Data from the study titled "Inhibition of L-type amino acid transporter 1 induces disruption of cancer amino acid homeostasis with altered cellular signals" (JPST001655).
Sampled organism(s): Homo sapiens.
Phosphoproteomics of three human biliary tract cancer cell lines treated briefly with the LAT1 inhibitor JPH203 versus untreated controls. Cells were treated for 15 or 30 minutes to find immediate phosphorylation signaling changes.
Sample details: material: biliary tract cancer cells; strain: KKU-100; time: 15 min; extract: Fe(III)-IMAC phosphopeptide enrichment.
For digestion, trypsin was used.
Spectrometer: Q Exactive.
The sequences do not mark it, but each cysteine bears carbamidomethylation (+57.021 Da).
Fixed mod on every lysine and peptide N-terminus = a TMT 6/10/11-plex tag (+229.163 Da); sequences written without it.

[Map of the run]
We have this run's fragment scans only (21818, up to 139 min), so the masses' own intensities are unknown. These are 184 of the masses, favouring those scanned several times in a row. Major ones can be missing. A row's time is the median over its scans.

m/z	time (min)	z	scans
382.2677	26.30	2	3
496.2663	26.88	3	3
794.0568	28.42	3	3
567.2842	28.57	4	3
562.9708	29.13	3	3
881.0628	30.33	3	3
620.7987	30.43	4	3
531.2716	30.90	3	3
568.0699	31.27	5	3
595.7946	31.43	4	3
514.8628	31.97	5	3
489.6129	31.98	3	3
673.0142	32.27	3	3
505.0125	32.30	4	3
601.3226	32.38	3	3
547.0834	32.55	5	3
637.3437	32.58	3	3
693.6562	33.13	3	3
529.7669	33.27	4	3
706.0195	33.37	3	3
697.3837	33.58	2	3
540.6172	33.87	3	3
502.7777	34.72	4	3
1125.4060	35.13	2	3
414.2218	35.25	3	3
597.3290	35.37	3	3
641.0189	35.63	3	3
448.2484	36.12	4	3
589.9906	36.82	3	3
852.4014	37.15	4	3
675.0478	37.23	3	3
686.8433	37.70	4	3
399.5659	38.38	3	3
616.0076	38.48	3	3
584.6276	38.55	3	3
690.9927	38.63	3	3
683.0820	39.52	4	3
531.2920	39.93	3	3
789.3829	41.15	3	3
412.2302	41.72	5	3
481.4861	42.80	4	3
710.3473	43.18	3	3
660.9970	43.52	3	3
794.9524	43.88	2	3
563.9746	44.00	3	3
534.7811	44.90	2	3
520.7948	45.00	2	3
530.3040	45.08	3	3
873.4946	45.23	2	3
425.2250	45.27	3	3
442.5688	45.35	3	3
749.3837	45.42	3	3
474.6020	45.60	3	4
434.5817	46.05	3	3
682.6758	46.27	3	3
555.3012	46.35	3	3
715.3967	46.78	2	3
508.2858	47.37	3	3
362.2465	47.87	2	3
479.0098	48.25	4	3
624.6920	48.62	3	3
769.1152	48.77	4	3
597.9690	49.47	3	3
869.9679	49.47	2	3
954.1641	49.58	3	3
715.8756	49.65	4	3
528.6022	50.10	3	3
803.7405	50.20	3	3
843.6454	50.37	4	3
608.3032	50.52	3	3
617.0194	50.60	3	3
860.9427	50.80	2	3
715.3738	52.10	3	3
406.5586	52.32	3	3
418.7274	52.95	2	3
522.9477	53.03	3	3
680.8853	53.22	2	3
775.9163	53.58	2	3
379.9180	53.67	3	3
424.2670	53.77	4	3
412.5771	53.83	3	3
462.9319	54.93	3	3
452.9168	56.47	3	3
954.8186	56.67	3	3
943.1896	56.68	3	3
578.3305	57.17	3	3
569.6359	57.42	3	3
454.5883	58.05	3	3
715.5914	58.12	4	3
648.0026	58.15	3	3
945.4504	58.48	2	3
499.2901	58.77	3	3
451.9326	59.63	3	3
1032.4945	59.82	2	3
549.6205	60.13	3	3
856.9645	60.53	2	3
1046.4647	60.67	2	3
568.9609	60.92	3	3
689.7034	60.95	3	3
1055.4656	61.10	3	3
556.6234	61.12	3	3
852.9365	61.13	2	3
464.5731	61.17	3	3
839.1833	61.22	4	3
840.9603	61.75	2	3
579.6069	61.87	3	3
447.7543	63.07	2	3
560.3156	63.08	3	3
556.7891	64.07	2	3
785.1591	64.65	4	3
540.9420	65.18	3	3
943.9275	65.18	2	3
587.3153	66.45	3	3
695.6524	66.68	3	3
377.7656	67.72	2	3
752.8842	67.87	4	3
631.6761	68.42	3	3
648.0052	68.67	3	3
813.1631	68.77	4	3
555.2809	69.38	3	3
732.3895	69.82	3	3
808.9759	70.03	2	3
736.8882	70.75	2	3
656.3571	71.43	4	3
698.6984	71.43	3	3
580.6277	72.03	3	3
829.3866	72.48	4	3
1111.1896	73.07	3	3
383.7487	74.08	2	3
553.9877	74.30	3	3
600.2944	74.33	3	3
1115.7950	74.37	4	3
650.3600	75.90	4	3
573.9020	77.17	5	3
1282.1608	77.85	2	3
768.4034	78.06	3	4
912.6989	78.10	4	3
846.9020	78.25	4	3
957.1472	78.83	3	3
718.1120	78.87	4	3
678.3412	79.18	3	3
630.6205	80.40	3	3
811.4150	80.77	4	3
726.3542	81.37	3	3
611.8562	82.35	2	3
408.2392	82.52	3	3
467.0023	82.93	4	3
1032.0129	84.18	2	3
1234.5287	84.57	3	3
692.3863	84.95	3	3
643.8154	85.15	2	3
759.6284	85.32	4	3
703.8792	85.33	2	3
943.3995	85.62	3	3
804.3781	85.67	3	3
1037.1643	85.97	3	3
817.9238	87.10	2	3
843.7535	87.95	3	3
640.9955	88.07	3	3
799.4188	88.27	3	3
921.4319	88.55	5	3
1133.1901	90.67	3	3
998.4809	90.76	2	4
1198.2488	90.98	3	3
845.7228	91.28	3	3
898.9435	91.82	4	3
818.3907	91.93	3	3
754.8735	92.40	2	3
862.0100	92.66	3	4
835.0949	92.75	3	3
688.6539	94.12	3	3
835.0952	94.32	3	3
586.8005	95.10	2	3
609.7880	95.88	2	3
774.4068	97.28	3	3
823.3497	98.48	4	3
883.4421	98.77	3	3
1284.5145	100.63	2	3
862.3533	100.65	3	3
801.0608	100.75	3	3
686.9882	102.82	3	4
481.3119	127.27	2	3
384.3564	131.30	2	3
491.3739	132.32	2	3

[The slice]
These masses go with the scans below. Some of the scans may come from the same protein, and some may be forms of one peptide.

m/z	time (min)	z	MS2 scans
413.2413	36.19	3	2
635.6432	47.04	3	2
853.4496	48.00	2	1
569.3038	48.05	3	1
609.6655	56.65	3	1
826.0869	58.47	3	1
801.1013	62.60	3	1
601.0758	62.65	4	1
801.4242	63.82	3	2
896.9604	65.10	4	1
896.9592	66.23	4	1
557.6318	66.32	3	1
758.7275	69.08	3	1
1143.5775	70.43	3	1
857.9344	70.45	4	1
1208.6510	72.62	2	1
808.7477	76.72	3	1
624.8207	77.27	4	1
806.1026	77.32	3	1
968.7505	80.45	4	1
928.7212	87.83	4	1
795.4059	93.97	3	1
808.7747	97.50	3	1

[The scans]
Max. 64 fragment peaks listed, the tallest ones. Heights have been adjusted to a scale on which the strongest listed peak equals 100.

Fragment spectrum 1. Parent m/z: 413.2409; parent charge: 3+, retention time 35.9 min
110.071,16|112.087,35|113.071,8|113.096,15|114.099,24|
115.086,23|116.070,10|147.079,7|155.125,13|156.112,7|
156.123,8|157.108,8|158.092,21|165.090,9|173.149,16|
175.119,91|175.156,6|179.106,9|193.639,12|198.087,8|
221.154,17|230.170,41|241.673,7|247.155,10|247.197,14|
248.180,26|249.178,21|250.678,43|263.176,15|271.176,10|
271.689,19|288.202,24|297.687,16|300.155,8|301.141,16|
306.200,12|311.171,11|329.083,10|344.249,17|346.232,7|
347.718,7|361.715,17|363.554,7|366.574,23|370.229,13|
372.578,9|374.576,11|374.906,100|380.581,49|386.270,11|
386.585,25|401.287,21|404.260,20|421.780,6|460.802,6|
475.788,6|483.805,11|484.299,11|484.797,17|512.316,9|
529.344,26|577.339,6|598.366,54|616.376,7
Leading candidate: RRS[Phospho]QLLR (prob. 0.99)
Identified fragments: 175.119 -> y1 | 598.366 -> y5-H3PO4 | 380.581 -> p-H3PO4(3+) | 230.170 -> intact tag | 112.087 -> immonium R-NH3 | 529.344 -> y4 | 288.202 -> y2 | 401.287 -> y3 | 158.092 -> y1-NH3 | 271.689 -> b2(2+) | 263.176 -> b2-NH3(2+) | 370.229 -> b4-H3PO4(2+) | 306.200 -> b3-H3PO4(2+) | 193.639 -> b1(2+) | 386.270 -> b1 | 271.176 -> y2-NH3 | 512.316 -> y4-NH3 | 157.108 -> y1-H2O

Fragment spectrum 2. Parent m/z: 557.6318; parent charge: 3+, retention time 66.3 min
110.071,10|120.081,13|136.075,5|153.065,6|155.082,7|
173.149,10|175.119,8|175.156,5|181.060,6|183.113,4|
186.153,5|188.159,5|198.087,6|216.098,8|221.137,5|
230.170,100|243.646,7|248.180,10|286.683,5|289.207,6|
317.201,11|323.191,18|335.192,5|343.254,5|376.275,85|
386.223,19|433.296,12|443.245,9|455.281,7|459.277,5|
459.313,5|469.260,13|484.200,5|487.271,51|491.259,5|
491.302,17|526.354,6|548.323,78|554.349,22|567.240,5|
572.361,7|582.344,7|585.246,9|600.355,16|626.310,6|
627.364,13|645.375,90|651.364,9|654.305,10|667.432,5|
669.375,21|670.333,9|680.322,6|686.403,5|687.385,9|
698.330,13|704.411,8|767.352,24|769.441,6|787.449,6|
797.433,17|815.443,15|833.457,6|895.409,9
Leading candidate: SS[Phospho]TLSQLPGDK (prob. 0.95); else S[Phospho]STLSQLPGDK (prob. 0.05)
Identified fragments (top candidate): 230.170 -> intact tag | 645.375 -> y4 | 376.275 -> y1 | 548.323 -> y3 | 767.352 -> b5-H2O | 386.223 -> b2-H3PO4 | 323.191 -> y4(2+) | 491.302 -> y2 | 600.355 -> b4-H3PO4 | 815.443 -> b6-H3PO4 | 627.364 -> y4-H2O | 698.330 -> b4 | 317.201 -> b1 | 895.409 -> b6-H2O | 585.246 -> b3 | 670.333 -> a4 | 687.385 -> b5-H3PO4 | 216.098 -> int. SQ | 155.082 -> int. PG | 680.322 -> b4-H2O | 198.087 -> int. SQ-H2O | 289.207 -> a1 | 484.200 -> b2 | 567.240 -> b3-H2O

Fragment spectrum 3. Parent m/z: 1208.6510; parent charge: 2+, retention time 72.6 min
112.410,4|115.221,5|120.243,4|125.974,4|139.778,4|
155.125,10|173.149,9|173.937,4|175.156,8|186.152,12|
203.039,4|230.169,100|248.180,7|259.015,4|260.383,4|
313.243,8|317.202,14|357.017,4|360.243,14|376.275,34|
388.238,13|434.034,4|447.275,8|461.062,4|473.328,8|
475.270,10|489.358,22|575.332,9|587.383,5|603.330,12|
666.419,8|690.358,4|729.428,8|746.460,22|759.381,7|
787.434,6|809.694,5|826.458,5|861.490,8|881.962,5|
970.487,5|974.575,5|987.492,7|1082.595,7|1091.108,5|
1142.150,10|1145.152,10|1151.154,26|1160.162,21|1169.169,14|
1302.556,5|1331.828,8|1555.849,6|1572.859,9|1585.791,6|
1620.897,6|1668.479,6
Leading candidate: SASQSS[Phospho]LDKLDQELK (prob. 0.90); else SASQS[Phospho]SLDKLDQELK (prob. 0.05)
Identified fragments (top candidate): 230.169 -> intact tag | 376.275 -> y1 | 489.358 -> y2 | 746.460 -> y4 | 317.202 -> b1 | 360.243 -> a2 | 388.238 -> b2 | 603.330 -> b4 | 475.270 -> b3 | 1572.859 -> b11-H3PO4 | 575.332 -> a4 | 447.275 -> a3 | 666.419 -> y7(2+) | 729.428 -> y4-NH3 | 861.490 -> y5 | 1331.828 -> y7 | 987.492 -> b8-H3PO4 | 759.381 -> b6-H3PO4 | 974.575 -> y6 | 690.358 -> b5

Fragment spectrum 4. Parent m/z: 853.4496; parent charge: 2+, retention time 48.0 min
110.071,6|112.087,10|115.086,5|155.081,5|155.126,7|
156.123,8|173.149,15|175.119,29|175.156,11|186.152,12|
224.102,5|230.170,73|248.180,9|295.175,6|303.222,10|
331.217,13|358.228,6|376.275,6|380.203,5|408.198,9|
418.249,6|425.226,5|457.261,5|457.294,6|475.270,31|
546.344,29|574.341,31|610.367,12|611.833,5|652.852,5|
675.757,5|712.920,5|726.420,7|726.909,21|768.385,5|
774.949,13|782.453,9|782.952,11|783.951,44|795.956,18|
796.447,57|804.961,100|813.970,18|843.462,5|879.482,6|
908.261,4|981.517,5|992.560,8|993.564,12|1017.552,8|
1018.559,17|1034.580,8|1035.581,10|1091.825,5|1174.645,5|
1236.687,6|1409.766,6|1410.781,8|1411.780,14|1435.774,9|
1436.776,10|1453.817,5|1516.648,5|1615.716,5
Leading candidate: TSGVPGNRPGS[Phospho]VIR (prob. 0.90)
Identified fragments: 230.170 -> intact tag | 475.270 -> b3 | 574.341 -> b4 | 546.344 -> a4 | 175.119 -> y1 | 331.217 -> b1 | 610.367 -> y6-H3PO4 | 303.222 -> a1 | 112.087 -> immonium R-NH3 | 1035.581 -> y10-H3PO4 isotope | 1034.580 -> y10-H3PO4 | 418.249 -> b2 | 457.261 -> b3-H2O

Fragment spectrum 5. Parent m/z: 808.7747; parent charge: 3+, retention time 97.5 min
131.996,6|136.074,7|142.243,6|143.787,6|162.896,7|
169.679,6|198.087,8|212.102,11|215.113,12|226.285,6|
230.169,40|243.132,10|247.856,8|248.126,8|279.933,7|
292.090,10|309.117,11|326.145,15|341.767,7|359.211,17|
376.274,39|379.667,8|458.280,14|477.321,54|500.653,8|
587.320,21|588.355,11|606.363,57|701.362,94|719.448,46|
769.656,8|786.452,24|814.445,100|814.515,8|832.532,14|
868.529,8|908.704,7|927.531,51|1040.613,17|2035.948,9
Leading candidate: EVENLILENT[Phospho]QLLETK (prob. 0.99)
Identified fragments: 814.445 -> b5 | 701.362 -> b4 | 606.363 -> y3 | 477.321 -> y2 | 927.531 -> b6 | 719.448 -> y4 | 230.169 -> intact tag | 376.274 -> y1 | 786.452 -> a5 | 587.320 -> b3 | 359.211 -> b1 | 1040.613 -> b7 | 832.532 -> y5 | 458.280 -> b2 | 588.355 -> y3-H2O | 243.132 -> int. LE | 814.515 -> y5-H2O

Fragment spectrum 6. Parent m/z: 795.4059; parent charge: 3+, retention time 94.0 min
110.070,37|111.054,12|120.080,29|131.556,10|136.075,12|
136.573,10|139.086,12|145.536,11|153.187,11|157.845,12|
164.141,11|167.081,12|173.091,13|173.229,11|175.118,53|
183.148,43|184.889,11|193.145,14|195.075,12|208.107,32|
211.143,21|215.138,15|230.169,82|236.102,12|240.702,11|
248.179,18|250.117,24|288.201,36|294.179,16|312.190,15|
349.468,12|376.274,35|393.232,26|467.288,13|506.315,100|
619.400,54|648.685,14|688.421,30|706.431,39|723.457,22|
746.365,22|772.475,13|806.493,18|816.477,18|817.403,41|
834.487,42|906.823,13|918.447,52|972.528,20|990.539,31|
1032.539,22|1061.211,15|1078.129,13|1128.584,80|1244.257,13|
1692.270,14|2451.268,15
Leading candidate: YLLSQSS[Phospho]PAPLTAAEEELR (prob. 0.85); else YLLSQS[Phospho]SPAPLTAAEEELR (prob. 0.15)
Identified fragments (top candidate): 506.315 -> b2 | 230.169 -> intact tag | 1128.584 -> y10 | 619.400 -> b3 | 175.118 -> y1 | 918.447 -> y8 | 183.148 -> int. PL-CO | 834.487 -> b5 | 817.403 -> y7 | 706.431 -> b4 | 288.201 -> y2 | 990.539 -> b7-H3PO4 | 688.421 -> b4-H2O | 393.232 -> b1 | 746.365 -> y6 | 211.143 -> int. PL | 806.493 -> a5 | 816.477 -> b5-H2O | 294.179 -> int. PLT-H2O | 312.190 -> int. PLT | 215.138 -> int. LT | 173.091 -> int. TA | 136.075 -> immonium Y

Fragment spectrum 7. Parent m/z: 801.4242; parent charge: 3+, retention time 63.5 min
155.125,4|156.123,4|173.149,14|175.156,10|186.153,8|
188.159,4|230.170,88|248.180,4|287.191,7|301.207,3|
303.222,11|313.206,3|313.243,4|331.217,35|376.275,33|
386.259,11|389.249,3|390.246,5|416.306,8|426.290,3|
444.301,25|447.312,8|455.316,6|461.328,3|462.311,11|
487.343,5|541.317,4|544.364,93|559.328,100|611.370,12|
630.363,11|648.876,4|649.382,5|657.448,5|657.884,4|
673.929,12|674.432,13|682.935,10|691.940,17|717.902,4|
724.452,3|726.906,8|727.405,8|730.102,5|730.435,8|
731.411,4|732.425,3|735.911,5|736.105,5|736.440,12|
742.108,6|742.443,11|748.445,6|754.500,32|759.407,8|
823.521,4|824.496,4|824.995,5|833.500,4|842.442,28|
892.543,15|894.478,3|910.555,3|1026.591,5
Leading candidate: TLNAET[Phospho]PKSS[Phospho]PLPAK at M+1 (prob. 0.85); else TLNAET[Phospho]PKS[Phospho]SPLPAK at M+1 (prob. 0.10)
Identified fragments (top candidate): 544.364 -> y3 | 230.170 -> intact tag | 331.217 -> b1 | 376.275 -> y1 | 754.500 -> y5 | 444.301 -> b2 | 611.370 -> b4-H2O | 303.222 -> a1 | 682.935 -> y9-H3PO4(2+) | 416.306 -> a2 | 447.312 -> y2 | 657.448 -> y4 | 823.521 -> y6-H3PO4 | 541.317 -> b3-NH3 | 910.555 -> y7-H3PO4 | 426.290 -> b2-H2O

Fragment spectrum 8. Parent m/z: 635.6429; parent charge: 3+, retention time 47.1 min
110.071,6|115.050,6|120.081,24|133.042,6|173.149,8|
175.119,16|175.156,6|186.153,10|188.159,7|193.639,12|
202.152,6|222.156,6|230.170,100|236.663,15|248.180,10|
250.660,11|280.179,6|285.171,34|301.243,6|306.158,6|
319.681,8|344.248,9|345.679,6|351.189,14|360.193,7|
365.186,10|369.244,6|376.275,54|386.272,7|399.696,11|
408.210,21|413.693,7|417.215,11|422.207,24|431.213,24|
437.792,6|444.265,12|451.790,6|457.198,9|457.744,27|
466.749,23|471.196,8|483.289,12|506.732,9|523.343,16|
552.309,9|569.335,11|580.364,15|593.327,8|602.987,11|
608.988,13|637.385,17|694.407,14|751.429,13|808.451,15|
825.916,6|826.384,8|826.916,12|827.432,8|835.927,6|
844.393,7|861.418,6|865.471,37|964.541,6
Leading candidate: RNS[Phospho]CNVGGGGGGFK (prob. 0.99)
Identified fragments: 230.170 -> intact tag | 376.275 -> y1 | 865.471 -> y8 | 285.171 -> b3-H3PO4(2+) | 422.207 -> b5-H3PO4(2+) | 120.081 -> immonium F | 637.385 -> y4 | 523.343 -> y2 | 808.451 -> y7 | 580.364 -> y3 | 694.407 -> y5 | 751.429 -> y6 | 483.289 -> b2-NH3 | 193.639 -> b1(2+) | 569.335 -> b3-H3PO4 | 602.987 -> p-H3PO4(3+) | 250.660 -> b2(2+) | 365.186 -> b4-H3PO4(2+) | 471.196 -> b5(2+) | 386.272 -> b1 | 115.050 -> int. GG | 133.042 -> immonium C(cam) | 964.541 -> y9

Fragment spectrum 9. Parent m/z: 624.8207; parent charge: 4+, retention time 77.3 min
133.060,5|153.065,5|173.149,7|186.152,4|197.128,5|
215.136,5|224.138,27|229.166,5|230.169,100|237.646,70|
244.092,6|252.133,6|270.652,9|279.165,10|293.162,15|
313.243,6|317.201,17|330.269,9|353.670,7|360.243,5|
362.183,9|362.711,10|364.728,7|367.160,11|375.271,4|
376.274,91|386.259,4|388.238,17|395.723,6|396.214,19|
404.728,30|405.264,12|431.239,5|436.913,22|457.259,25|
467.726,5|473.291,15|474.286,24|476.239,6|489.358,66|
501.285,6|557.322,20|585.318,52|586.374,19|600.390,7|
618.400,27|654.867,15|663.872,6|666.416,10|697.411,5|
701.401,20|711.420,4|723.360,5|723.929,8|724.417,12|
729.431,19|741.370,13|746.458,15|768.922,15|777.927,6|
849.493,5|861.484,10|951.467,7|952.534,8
Compared with scan 3, this peptide measures about 79.97 Da heavier. Shared peaks include scan 3's b1, b2, y1, y2, y4, y5 and y7(2+).
Leading candidate: SAS[Phospho]QSS[Phospho]LDKLDQELK (prob. 0.65); else SAS[Phospho]QS[Phospho]SLDKLDQELK (prob. 0.30)
Identified fragments (top candidate): 230.169 -> intact tag | 376.274 -> y1 | 489.358 -> y2 | 585.318 -> b4-H3PO4 | 618.400 -> y3 | 457.259 -> b3-H3PO4 | 701.401 -> int. DKLD | 729.431 -> y4-NH3 | 586.374 -> int. LDK | 317.201 -> b1 | 388.238 -> b2 | 746.458 -> y4 | 861.484 -> y5 | 666.416 -> y7(2+) | 723.929 -> y8(2+) | 600.390 -> y3-H2O | 364.728 -> y4-H2O(2+) | 360.243 -> a2

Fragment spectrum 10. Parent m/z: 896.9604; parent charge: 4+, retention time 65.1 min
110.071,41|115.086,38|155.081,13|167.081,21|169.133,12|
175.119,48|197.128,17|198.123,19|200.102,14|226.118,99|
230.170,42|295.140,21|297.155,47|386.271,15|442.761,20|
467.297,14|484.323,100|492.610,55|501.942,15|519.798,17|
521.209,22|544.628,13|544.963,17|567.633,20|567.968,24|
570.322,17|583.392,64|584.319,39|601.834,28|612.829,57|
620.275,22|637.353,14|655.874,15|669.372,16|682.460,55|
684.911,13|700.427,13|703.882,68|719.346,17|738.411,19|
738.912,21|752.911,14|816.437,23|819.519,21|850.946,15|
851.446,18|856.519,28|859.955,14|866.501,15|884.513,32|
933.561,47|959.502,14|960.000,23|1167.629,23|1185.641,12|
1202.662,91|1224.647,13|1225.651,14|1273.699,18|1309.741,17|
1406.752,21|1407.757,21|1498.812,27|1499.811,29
Leading candidate: RVASGPSPGEGIS[Phospho]PQSAQAPQAPGDNHVVPVLR (prob. 0.98)
Identified fragments: 484.323 -> y4 | 226.118 -> int. PQ | 1202.662 -> y11 | 703.882 -> b13-H3PO4(2+) | 583.392 -> y5 | 612.829 -> b11(2+) | 682.460 -> y6 | 175.119 -> y1 | 297.155 -> int. QAP | 933.561 -> y8 | 230.170 -> intact tag | 110.071 -> immonium H | 584.319 -> b10(2+) | 884.513 -> b7 | 1499.811 -> y14 isotope | 856.519 -> a7 | 601.834 -> y11(2+) | 1498.812 -> y14 | 960.000 -> b18-H3PO4(2+) isotope | 1167.629 -> b10 | 816.437 -> b15-H3PO4(2+) | 521.209 -> int. PGDNH | 620.275 -> int. PGDNHV | 1407.757 -> b13-H3PO4 isotope | 819.519 -> y7 | 1406.752 -> b13-H3PO4 | 442.761 -> b7(2+) | 198.123 -> int. PQ-CO | 1273.699 -> y12 | 519.798 -> b9(2+) | 197.128 -> int. VP | 669.372 -> b12(2+) | 866.501 -> b7-H2O | 386.271 -> b1 | 1225.651 -> b11 isotope | 637.353 -> y12(2+) | 200.102 -> int. AQ | 959.502 -> b18-H3PO4(2+) | 467.297 -> y4-NH3 | 859.955 -> b16-H3PO4(2+) | 700.427 -> b5 | 155.081 -> int. GP | 1224.647 -> b11 | 1185.641 -> y11-NH3 | 169.133 -> int. VP-CO

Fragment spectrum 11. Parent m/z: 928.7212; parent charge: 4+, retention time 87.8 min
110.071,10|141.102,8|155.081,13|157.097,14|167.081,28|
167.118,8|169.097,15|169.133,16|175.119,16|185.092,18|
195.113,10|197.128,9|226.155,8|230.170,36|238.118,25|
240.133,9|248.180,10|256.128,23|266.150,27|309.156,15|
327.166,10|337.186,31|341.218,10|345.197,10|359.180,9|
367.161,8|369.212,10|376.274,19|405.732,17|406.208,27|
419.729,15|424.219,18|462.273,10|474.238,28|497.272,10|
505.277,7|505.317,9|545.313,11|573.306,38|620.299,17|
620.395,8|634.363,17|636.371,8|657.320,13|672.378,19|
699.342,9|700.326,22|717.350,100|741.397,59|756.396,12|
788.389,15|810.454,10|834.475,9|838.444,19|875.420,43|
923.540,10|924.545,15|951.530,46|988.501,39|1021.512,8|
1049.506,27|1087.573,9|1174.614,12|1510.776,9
Leading candidate: DEVVS[Phospho]PLPSALQGPSGSLSAPPAASVISAPPSSSSR (prob. 0.90)
Identified fragments: 717.350 -> y7 | 741.397 -> b5-H3PO4 | 951.530 -> b7-H3PO4 | 875.420 -> y9 | 988.501 -> y10 | 573.306 -> b3 | 230.170 -> intact tag | 337.186 -> int. APPA | 474.238 -> b2 | 167.081 -> int. PS-H2O | 266.150 -> int. APP | 1049.506 -> b7 | 238.118 -> int. PSA-H2O | 256.128 -> int. PSA | 700.326 -> y7-NH3 | 838.444 -> b6-H3PO4 | 672.378 -> b4 | 424.219 -> int. PPAAS | 185.092 -> int. PS | 620.299 -> y6 | 175.119 -> y1 | 788.389 -> y8 | 169.097 -> int. AP | 157.097 -> int. PS-CO | 155.081 -> int. GP | 1174.614 -> y12 | 545.313 -> a3 | 345.197 -> b1 | 497.272 -> int. PSALQ | 327.166 -> int. PAAS | 369.212 -> int. LPSA | 195.113 -> int. PP | 699.342 -> y7-H2O | 1510.776 -> y16 | 359.180 -> y7(2+) | 1087.573 -> y11 | 240.133 -> int. PAA | 167.118 -> int. PP-CO | 141.102 -> int. AP-CO | 1021.512 -> a7

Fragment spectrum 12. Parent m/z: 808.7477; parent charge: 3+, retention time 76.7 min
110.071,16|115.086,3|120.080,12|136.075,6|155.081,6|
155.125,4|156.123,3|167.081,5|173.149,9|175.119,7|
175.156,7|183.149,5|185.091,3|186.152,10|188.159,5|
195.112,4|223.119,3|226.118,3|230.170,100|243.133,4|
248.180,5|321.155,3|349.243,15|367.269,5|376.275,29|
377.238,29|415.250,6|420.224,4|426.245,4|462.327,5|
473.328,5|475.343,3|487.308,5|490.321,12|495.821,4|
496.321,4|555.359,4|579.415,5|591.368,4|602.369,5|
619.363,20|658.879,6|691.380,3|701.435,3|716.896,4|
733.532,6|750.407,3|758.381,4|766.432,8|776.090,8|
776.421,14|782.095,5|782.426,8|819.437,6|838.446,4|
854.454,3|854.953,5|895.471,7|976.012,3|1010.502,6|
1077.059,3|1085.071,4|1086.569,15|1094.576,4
Leading candidate: FIEFEDS[Phospho]QEQEKK (prob. 0.99)
Identified fragments: 230.170 -> intact tag | 377.238 -> b1 | 376.275 -> y1 | 619.363 -> b3 | 349.243 -> a1 | 776.421 -> p-H3PO4(3+) isotope | 120.080 -> immonium F | 490.321 -> b2 | 766.432 -> b4 | 776.090 -> p-H3PO4(3+) | 895.471 -> b5 | 658.879 -> y7-H3PO4(2+) | 1010.502 -> b6 | 733.532 -> y2 | 462.327 -> a2 | 854.953 -> y10-H3PO4(2+) isotope | 367.269 -> y2(2+) | 487.308 -> y4-NH3(2+) | 496.321 -> y4(2+) isotope | 495.821 -> y4(2+) | 591.368 -> a3 | 854.454 -> y10-H3PO4(2+)

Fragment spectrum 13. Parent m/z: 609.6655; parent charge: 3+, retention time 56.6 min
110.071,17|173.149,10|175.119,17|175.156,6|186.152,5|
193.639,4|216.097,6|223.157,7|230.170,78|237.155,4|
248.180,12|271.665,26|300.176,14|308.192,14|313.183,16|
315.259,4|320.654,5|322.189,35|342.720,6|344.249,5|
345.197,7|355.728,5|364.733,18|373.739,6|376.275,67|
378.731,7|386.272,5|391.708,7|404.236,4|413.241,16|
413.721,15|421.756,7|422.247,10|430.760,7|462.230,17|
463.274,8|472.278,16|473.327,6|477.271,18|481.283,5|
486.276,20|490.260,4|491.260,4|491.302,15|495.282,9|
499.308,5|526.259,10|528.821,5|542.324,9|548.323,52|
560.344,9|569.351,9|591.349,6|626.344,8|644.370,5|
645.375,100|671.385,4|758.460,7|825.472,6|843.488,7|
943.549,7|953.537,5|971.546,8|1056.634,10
Compared with scan 2, the neutral mass is about 156.10 Da heavier. Shared peaks include scan 2's y1, y2, y3 and y4.
Leading candidate: RSS[Phospho]TLSQLPGDK (prob. 0.90); else RS[Phospho]STLSQLPGDK (prob. 0.05)
Identified fragments (top candidate): 645.375 -> y4 | 230.170 -> intact tag | 376.275 -> y1 | 548.323 -> y3 | 322.189 -> b4-H3PO4(2+) | 271.665 -> b3-H3PO4(2+) | 486.276 -> b7-H3PO4(2+) | 462.230 -> b6-H2O(2+) | 491.302 -> y2 | 422.247 -> b6-H3PO4(2+) | 526.259 -> b7-H2O(2+) | 542.324 -> b3-H3PO4 | 971.546 -> b7-H3PO4 | 758.460 -> y5 | 378.731 -> b5-H3PO4(2+) | 843.488 -> b6-H3PO4 | 216.097 -> int. SQ | 591.349 -> b9-H3PO4(2+) | 386.272 -> b1 | 320.654 -> b3(2+) | 193.639 -> b1(2+) | 237.155 -> b2(2+)

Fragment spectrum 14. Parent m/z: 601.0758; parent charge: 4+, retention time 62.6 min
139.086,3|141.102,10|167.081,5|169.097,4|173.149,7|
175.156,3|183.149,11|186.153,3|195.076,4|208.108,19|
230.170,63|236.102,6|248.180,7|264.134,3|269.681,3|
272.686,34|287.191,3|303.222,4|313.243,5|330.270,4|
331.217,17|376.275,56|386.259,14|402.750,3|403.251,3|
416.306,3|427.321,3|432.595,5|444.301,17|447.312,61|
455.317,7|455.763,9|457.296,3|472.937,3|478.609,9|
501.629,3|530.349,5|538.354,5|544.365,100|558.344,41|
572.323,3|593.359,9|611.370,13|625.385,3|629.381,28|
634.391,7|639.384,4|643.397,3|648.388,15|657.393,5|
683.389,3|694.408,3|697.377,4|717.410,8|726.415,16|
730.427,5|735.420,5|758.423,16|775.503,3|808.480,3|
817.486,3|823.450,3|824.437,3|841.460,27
Leading candidate: TLNAET[Phospho]PKSS[Phospho]PLPAK (prob. 0.85); else TLNAET[Phospho]PKS[Phospho]SPLPAK (prob. 0.10)
Identified fragments (top candidate): 544.365 -> y3 | 230.170 -> intact tag | 447.312 -> y2 | 376.275 -> y1 | 558.344 -> b3 | 272.686 -> y3(2+) | 629.381 -> b4 | 841.460 -> b6-H3PO4 | 331.217 -> b1 | 444.301 -> b2 | 758.423 -> b5 | 648.388 -> b8-H3PO4(2+) | 611.370 -> b4-H2O | 141.102 -> int. PA-CO | 455.317 -> int. PK | 730.427 -> a5 | 530.349 -> a3 | 697.377 -> b8(2+) | 303.222 -> a1 | 169.097 -> int. PA | 416.306 -> a2 | 427.321 -> int. PK-CO

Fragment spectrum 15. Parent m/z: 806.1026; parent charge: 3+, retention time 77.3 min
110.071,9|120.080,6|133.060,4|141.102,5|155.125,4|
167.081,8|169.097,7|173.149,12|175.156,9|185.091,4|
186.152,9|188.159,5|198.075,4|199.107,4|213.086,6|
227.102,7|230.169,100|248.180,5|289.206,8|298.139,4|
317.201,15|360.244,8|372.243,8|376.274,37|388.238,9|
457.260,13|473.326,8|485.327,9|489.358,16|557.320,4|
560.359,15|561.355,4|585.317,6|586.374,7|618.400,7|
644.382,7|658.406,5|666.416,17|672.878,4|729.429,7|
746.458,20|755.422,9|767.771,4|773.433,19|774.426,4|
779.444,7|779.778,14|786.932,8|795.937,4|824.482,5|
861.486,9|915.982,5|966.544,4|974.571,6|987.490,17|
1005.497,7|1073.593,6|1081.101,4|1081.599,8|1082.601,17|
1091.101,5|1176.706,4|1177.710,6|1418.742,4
Same neutral mass as scan 3, in a different charge state, but 5 min later. A modification may sit on another residue here, which would move the fragments between the two sites. Recurring here: that scan's b1, b2, y1, y2, y4, y5, y6 and y7(2+).
Leading candidate: SAS[Phospho]QSSLDKLDQELK (prob. 0.80); else SASQS[Phospho]SLDKLDQELK (prob. 0.10); else SASQSS[Phospho]LDKLDQELK (prob. 0.05)
Identified fragments (top candidate): 230.169 -> intact tag | 376.274 -> y1 | 746.458 -> y4 | 666.416 -> y7(2+) | 987.490 -> b8-H3PO4 | 489.358 -> y2 | 317.201 -> b1 | 457.260 -> b3-H3PO4 | 388.238 -> b2 | 861.486 -> y5 | 786.932 -> b11-H3PO4(2+) | 360.244 -> a2 | 289.206 -> a1 | 729.429 -> y4-NH3 | 618.400 -> y3 | 586.374 -> int. LDK | 585.317 -> b4-H3PO4 | 974.571 -> y6 | 672.878 -> b9-H3PO4(2+)

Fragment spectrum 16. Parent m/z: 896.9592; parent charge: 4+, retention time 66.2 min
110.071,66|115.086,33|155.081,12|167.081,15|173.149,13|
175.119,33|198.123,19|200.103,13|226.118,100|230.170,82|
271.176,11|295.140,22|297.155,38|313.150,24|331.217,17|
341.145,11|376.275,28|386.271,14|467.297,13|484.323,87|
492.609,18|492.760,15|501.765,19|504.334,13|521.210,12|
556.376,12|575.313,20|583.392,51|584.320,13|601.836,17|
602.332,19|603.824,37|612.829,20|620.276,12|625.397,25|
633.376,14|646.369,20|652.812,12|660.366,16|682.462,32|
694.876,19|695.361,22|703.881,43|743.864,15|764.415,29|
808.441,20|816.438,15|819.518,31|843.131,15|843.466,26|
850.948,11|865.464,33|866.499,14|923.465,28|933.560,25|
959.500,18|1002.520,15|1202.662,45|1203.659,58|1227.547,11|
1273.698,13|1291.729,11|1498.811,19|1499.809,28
The same precursor as scan 10. A modification may sit on another residue here, which would move the fragments between the two sites. Shared peaks include that scan's y5, y6, y7, y8, y11, y11(2+), y12 and y14.
Leading candidate: RVASGPS[Phospho]PGEGISPQSAQAPQAPGDNHVVPVLR (prob. 0.60); else RVAS[Phospho]GPSPGEGISPQSAQAPQAPGDNHVVPVLR (prob. 0.35)
Identified fragments (top candidate): 226.118 -> int. PQ | 484.323 -> y4 | 230.170 -> intact tag | 110.071 -> immonium H | 1203.659 -> y11 isotope | 583.392 -> y5 | 1202.662 -> y11 | 703.881 -> b13-H3PO4(2+) | 297.155 -> int. QAP | 603.824 -> b11-H3PO4(2+) | 175.119 -> y1 | 682.462 -> y6 | 819.518 -> y7 | 1499.809 -> y14 isotope | 933.560 -> y8 | 625.397 -> b4-H2O | 313.150 -> int. SPQ | 295.140 -> int. SPQ-H2O | 575.313 -> b10-H3PO4(2+) | 602.332 -> y11(2+) isotope | 198.123 -> int. PQ-CO | 1498.811 -> y14 | 959.500 -> b18-H3PO4(2+) | 601.836 -> y11(2+) | 660.366 -> b12-H3PO4(2+) | 816.438 -> b15-H3PO4(2+) | 743.864 -> b13-H2O(2+) | 386.271 -> b1 | 866.499 -> b7-H3PO4 | 467.297 -> y4-NH3 | 1273.698 -> y12 | 200.103 -> int. AQ | 652.812 -> b11(2+) | 521.210 -> int. PGDNH | 155.081 -> int. GP | 620.276 -> int. PGDNHV | 556.376 -> b3 | 341.145 -> int. PGEG | 271.176 -> y2-NH3

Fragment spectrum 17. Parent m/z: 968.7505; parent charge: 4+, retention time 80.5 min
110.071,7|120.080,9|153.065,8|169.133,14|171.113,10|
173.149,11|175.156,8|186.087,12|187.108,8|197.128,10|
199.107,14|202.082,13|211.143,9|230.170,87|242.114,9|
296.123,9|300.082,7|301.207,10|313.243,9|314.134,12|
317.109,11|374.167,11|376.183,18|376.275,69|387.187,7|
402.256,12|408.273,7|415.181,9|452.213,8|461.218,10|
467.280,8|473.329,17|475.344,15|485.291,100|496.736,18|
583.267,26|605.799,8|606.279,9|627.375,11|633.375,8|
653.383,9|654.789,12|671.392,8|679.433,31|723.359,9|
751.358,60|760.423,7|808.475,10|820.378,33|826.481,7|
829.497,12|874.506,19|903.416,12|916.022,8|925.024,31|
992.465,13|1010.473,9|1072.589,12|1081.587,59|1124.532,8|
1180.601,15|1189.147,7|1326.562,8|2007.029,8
Leading candidate: ATT[Phospho]PASTANSDVATIPTDTPLKEENEGFVK (prob. 0.95)
Identified fragments: 485.291 -> b3-H3PO4 | 230.170 -> intact tag | 376.275 -> y1 | 751.358 -> b5 | 1081.587 -> y15(2+) | 820.378 -> b6-H2O | 925.024 -> y12(2+) | 679.433 -> y4 | 583.267 -> b3 | 874.506 -> y11(2+) | 475.344 -> y2 | 1180.601 -> y8 | 199.107 -> int. PT | 992.465 -> b8-H2O | 202.082 -> int. NS | 314.134 -> int. PTD | 1072.589 -> y15-H2O(2+) | 402.256 -> b2 | 186.087 -> int. AN | 317.109 -> int. NSD | 374.167 -> int. STAN | 301.207 -> b1 | 171.113 -> int. VA | 808.475 -> y5 | 1010.473 -> b8 | 653.383 -> b5-H3PO4 | 723.359 -> a5 | 211.143 -> int. IP | 296.123 -> int. PTD-H2O | 120.080 -> immonium F | 415.181 -> int. PTDT | 1326.562 -> b11 | 916.022 -> y12-H2O(2+) | 760.423 -> y9-H2O(2+) | 826.481 -> int. PLKEE | 387.187 -> int. DVAT

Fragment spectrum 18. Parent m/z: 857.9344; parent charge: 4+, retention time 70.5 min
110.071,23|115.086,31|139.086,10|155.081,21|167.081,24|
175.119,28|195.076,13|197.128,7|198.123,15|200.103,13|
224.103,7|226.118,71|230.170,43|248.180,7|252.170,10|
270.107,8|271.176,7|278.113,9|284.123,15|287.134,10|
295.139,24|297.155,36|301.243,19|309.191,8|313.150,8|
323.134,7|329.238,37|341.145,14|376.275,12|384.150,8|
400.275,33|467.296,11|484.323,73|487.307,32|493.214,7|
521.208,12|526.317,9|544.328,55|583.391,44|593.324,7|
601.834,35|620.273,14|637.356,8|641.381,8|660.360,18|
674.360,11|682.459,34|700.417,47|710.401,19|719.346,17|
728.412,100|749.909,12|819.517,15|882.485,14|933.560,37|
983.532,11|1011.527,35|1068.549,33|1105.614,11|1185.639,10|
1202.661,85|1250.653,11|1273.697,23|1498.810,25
Relative to scan 10, this peptide measures about 156.10 Da lighter. Shared peaks include that scan's y6, y7, y8, y11, y11(2+), y12, y12(2+) and y14. Moved by the same mass: scan 10's b5 to 544.328 (b4 here), b7 to 728.412 (b6 here), b10 to 1011.527 (b9 here), b11 to 1068.549 (b10 here).
Leading candidate: VASGPSPGEGIS[Phospho]PQSAQAPQAPGDNHVVPVLR (prob. 0.90); else VASGPSPGEGISPQS[Phospho]AQAPQAPGDNHVVPVLR (prob. 0.10)
Identified fragments (top candidate): 728.412 -> b6 | 1202.661 -> y11 | 484.323 -> y4 | 226.118 -> int. PQ | 544.328 -> b4 | 700.417 -> a6 | 583.391 -> y5 | 230.170 -> intact tag | 933.560 -> y8 | 329.238 -> b1 | 297.155 -> int. QAP | 601.834 -> y11(2+) | 1011.527 -> b9 | 682.459 -> y6 | 1068.549 -> b10 | 400.275 -> b2 | 487.307 -> b3 | 175.119 -> y1 | 1498.810 -> y14 | 295.139 -> int. PQS-H2O | 1273.697 -> y12 | 110.071 -> immonium H | 155.081 -> int. GP | 301.243 -> a1 | 710.401 -> b6-H2O | 198.123 -> int. PQ-CO | 819.517 -> y7 | 284.123 -> int. PGE | 620.273 -> int. PGDNHV | 882.485 -> b8 | 341.145 -> int. PGEG | 200.103 -> int. AQ | 521.208 -> int. PGDNH | 749.909 -> y14(2+) | 1105.614 -> y10 | 983.532 -> a9 | 467.296 -> y4-NH3 | 1250.653 -> b12-H3PO4 | 287.134 -> int. QSA | 1185.639 -> y11-NH3 | 526.317 -> b4-H2O | 313.150 -> int. PQS | 384.150 -> int. PGDN | 270.107 -> int. PGD | 637.356 -> y12(2+) | 641.381 -> b5 | 197.128 -> int. VP | 593.324 -> y11-NH3(2+) | 271.176 -> y2-NH3

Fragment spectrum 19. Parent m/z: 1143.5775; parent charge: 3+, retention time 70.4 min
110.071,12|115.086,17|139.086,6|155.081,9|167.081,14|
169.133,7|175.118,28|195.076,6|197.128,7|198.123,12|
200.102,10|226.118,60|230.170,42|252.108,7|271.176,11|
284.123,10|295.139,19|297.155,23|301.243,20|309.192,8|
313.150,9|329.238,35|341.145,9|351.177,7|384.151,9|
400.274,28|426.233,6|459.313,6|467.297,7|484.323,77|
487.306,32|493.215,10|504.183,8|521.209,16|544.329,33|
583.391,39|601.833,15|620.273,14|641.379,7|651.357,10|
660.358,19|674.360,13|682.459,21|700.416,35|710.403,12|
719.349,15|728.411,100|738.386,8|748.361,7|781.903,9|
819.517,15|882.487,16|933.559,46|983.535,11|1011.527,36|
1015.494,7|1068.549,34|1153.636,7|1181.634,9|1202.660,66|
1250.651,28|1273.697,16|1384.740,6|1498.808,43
Same neutral mass as scan 18, at another charge and at about the same time. Recurring here: scan 18's y5, y6, y7, y8, y11, y11(2+), y12 and y14.
Leading candidate: VASGPSPGEGIS[Phospho]PQSAQAPQAPGDNHVVPVLR (prob. 0.95)
Identified fragments: 728.411 -> b6 | 484.323 -> y4 | 1202.660 -> y11 | 226.118 -> int. PQ | 933.559 -> y8 | 1498.808 -> y14 | 230.170 -> intact tag | 583.391 -> y5 | 1011.527 -> b9 | 329.238 -> b1 | 700.416 -> a6 | 1068.549 -> b10 | 544.329 -> b4 | 487.306 -> b3 | 400.274 -> b2 | 1250.651 -> b12-H3PO4 | 175.118 -> y1 | 297.155 -> int. QAP | 682.459 -> y6 | 301.243 -> a1 | 295.139 -> int. PQS-H2O | 882.487 -> b8 | 1273.697 -> y12 | 521.209 -> int. PGDNH | 601.833 -> y11(2+) | 819.517 -> y7 | 620.273 -> int. PGDNHV | 198.123 -> int. PQ-CO | 110.071 -> immonium H | 710.403 -> b6-H2O | 983.535 -> a9 | 271.176 -> y2-NH3 | 200.102 -> int. AQ | 284.123 -> int. PGE | 1181.634 -> b11 | 341.145 -> int. PGEG | 313.150 -> int. PQS | 155.081 -> int. GP | 384.151 -> int. PGDN | 467.297 -> y4-NH3 | 1153.636 -> a11 | 641.379 -> b5 | 197.128 -> int. VP | 351.177 -> int. NHV | 252.108 -> int. NH | 169.133 -> int. VP-CO | 459.313 -> a3 | 1384.740 -> y13-NH3

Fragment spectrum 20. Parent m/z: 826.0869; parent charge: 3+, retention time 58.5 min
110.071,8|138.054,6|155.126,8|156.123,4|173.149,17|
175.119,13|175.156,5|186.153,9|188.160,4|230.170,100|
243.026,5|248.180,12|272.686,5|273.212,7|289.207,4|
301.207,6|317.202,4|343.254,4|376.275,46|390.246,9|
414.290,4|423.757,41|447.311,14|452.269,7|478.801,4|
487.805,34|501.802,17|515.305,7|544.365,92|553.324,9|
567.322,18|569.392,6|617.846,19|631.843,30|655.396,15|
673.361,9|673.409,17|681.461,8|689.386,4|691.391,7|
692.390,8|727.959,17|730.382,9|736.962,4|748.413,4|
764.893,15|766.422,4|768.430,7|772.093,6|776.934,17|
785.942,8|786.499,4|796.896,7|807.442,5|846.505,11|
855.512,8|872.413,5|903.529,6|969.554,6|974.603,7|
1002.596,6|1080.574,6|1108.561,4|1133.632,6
Leading candidate: SGKDGVMEM[Oxidation]NS[Phospho]IEPAK (prob. 0.99)
Identified fragments: 230.170 -> intact tag | 544.365 -> y3 | 376.275 -> y1 | 423.757 -> b4(2+) | 631.843 -> b8(2+) | 567.322 -> b7(2+) | 673.409 -> y4 | 501.802 -> b6(2+) | 655.396 -> y4-H2O | 447.311 -> y2 | 846.505 -> b4 | 855.512 -> y6-H3PO4 | 452.269 -> b5(2+) | 974.603 -> a6 | 796.896 -> b11-H3PO4(2+) | 1002.596 -> b6 | 969.554 -> y7-H3PO4 | 1133.632 -> b7 | 903.529 -> b5 | 272.686 -> y3(2+) | 289.207 -> a1 | 317.202 -> b1

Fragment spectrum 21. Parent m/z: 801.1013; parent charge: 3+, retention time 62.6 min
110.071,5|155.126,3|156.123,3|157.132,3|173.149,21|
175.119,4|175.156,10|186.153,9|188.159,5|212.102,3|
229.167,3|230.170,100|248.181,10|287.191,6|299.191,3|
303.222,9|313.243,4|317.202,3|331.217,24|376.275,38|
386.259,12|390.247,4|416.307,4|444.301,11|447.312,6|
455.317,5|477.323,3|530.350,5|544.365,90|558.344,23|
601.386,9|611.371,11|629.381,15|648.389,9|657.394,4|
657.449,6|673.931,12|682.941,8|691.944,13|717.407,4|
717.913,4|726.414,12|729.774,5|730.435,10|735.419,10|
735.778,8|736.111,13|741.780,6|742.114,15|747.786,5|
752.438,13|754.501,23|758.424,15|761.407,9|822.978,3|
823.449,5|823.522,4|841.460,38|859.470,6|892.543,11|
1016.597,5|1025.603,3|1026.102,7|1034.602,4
Leading candidate: TLNAET[Phospho]PKSS[Phospho]PLPAK (prob. 0.45); else TLNAETPKS[Phospho]S[Phospho]PLPAK (prob. 0.40); else none of these (prob. 0.15)
Identified fragments (top candidate): 230.170 -> intact tag | 544.365 -> y3 | 841.460 -> b6-H3PO4 | 376.275 -> y1 | 331.217 -> b1 | 754.501 -> y5 | 558.344 -> b3 | 758.424 -> b5 | 629.381 -> b4 | 444.301 -> b2 | 611.371 -> b4-H2O | 601.386 -> a4 | 303.222 -> a1 | 648.389 -> b8-H3PO4(2+) | 682.941 -> y9-H3PO4(2+) | 447.312 -> y2 | 657.449 -> y4 | 455.317 -> int. PK | 530.350 -> a3 | 416.307 -> a2 | 823.522 -> y6-H3PO4

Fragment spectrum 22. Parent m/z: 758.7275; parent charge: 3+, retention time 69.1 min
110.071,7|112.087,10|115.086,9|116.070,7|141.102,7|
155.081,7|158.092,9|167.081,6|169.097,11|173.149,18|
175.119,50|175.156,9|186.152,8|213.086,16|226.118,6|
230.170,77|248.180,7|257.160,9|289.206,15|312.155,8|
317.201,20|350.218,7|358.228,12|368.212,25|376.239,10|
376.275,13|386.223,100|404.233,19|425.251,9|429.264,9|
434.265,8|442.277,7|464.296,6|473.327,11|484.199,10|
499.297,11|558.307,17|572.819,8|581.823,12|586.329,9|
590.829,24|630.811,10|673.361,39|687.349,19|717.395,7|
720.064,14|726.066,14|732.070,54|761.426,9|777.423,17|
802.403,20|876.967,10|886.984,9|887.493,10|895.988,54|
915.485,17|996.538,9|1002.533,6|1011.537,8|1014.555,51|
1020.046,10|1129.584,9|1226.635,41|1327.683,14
Leading candidate: SS[Phospho]PPLRTPDVLESSGPAVR (prob. 0.65); else SSPPLRT[Phospho]PDVLESSGPAVR (prob. 0.30)
Identified fragments (top candidate): 386.223 -> b2-H3PO4 | 230.170 -> intact tag | 895.988 -> y17(2+) | 1014.555 -> y10 | 175.119 -> y1 | 1226.635 -> y12 | 673.361 -> y7 | 802.403 -> y8 | 317.201 -> b1 | 915.485 -> y9 | 213.086 -> int. PD | 289.206 -> a1 | 726.066 -> p-H3PO4(3+) | 1327.683 -> y13 | 581.823 -> b9-H3PO4(2+) | 499.297 -> y5 | 169.097 -> int. PA | 887.493 -> y17-H2O(2+) isotope | 484.199 -> b2 | 630.811 -> b9(2+) | 112.087 -> immonium R-NH3 | 996.538 -> y10-H2O | 1129.584 -> y11 | 586.329 -> y6 | 257.160 -> y2-NH3 | 425.251 -> y4-NH3 | 886.984 -> y17-H2O(2+) | 158.092 -> y1-NH3 | 312.155 -> int. PDV | 155.081 -> int. GP | 141.102 -> int. PA-CO | 442.277 -> y4 | 464.296 -> int. PPLR | 226.118 -> int. GPA

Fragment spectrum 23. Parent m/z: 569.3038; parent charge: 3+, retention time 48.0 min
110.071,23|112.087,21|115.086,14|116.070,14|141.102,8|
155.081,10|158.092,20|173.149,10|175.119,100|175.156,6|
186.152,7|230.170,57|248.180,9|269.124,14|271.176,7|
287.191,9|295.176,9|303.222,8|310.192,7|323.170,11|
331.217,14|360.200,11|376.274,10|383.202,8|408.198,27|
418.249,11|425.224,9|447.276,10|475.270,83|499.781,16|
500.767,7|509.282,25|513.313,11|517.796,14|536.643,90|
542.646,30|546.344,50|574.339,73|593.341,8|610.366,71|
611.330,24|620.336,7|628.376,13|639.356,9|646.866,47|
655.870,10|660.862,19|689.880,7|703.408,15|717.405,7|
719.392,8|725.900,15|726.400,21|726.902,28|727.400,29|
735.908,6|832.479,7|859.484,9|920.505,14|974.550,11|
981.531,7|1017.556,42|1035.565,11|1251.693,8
Same neutral mass as scan 4, at another charge and at about the same time. Recurring here: scan 4's b1, b2, b3, b4 and y1.
Leading candidate: TSGVPGNRPGS[Phospho]VIR (prob. 0.99)
Identified fragments: 175.119 -> y1 | 536.643 -> p-H3PO4(3+) | 475.270 -> b3 | 574.339 -> b4 | 610.366 -> y6-H3PO4 | 230.170 -> intact tag | 546.344 -> a4 | 611.330 -> b11-H3PO4(2+) | 112.087 -> immonium R-NH3 | 158.092 -> y1-NH3 | 660.862 -> b12-H3PO4(2+) | 499.781 -> b8(2+) | 517.796 -> y10-H3PO4(2+) | 331.217 -> b1 | 269.124 -> y4-NH3(2+) | 513.313 -> y5-H3PO4 | 418.249 -> b2 | 155.081 -> int. PG | 447.276 -> a3 | 639.356 -> y13-H3PO4(2+) | 425.224 -> int. PGNR | 303.222 -> a1 | 717.405 -> b13-H3PO4(2+) | 271.176 -> y2-NH3 | 981.531 -> b8-NH3

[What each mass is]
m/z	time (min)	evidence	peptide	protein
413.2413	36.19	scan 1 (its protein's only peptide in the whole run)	RRS[Phospho]QLLR	WDR13 (rests on one peptide)
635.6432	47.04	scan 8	RNS[Phospho]CNVGGGGGGFK	MEPCE
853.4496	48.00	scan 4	TSGVPGNRPGS[Phospho]VIR	SPAG9
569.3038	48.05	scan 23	TSGVPGNRPGS[Phospho]VIR	SPAG9
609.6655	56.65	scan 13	RSS[Phospho]TLSQLPGDK (site uncertain)	SPAG9
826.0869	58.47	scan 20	SGKDGVMEM[Oxidation]NS[Phospho]IEPAK	SLC2A3
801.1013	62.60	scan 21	TLNAET[Phospho]PKSS[Phospho]PLPAK (site uncertain)	MEPCE
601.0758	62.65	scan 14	TLNAET[Phospho]PKSS[Phospho]PLPAK (site uncertain)	MEPCE
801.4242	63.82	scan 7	TLNAET[Phospho]PKSS[Phospho]PLPAK at M+1 (site uncertain)	MEPCE
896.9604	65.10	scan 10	RVASGPSPGEGIS[Phospho]PQSAQAPQAPGDNHVVPVLR	MVP
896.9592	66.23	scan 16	RVASGPS[Phospho]PGEGISPQSAQAPQAPGDNHVVPVLR (site uncertain)	MVP
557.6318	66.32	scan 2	SS[Phospho]TLSQLPGDK (site uncertain)	SPAG9
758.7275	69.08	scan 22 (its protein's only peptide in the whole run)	SS[Phospho]PPLRTPDVLESSGPAVR (site uncertain)	RPS6KA4 (rests on one peptide)
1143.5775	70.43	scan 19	VASGPSPGEGIS[Phospho]PQSAQAPQAPGDNHVVPVLR	MVP
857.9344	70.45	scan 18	VASGPSPGEGIS[Phospho]PQSAQAPQAPGDNHVVPVLR (site uncertain)	MVP
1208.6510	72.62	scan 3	SASQSS[Phospho]LDKLDQELK (site uncertain)	SPAG9
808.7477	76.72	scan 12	FIEFEDS[Phospho]QEQEKK	SPAG9
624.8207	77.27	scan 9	SAS[Phospho]QSS[Phospho]LDKLDQELK (site uncertain)	SPAG9
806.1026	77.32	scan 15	SAS[Phospho]QSSLDKLDQELK (site uncertain)	SPAG9
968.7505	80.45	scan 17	ATT[Phospho]PASTANSDVATIPTDTPLKEENEGFVK	SPAG9
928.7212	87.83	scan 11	DEVVS[Phospho]PLPSALQGPSGSLSAPPAASVISAPPSSSSR	MEPCE
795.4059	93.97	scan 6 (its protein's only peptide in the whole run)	YLLSQSS[Phospho]PAPLTAAEEELR (site uncertain)	TWF1 (rests on one peptide)
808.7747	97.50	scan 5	EVENLILENT[Phospho]QLLETK	SPAG9

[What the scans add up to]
- Scans 2, 3, 4, 5, 9, 12, 13, 15, 17 and 23: 7 peptides of C-Jun-amino-terminal kinase-interacting protein 4 (SPAG9, O60271). These scans cover residues 103-115, 274-303, 409-424, 592-603, 728-742 and 1178-1191 of its 1321 residues.
- Scans 7, 8, 11, 14 and 21: 3 peptides of 7SK snRNA methylphosphate capping enzyme (MEPCE, Q7L2J0). These scans cover residues 150-163, 208-222 and 326-361 of its 689 residues.
- Scans 10, 16, 18 and 19: 2 peptides of Major vault protein (MVP, Q14764). These scans cover residues 861-893 of its 893 residues.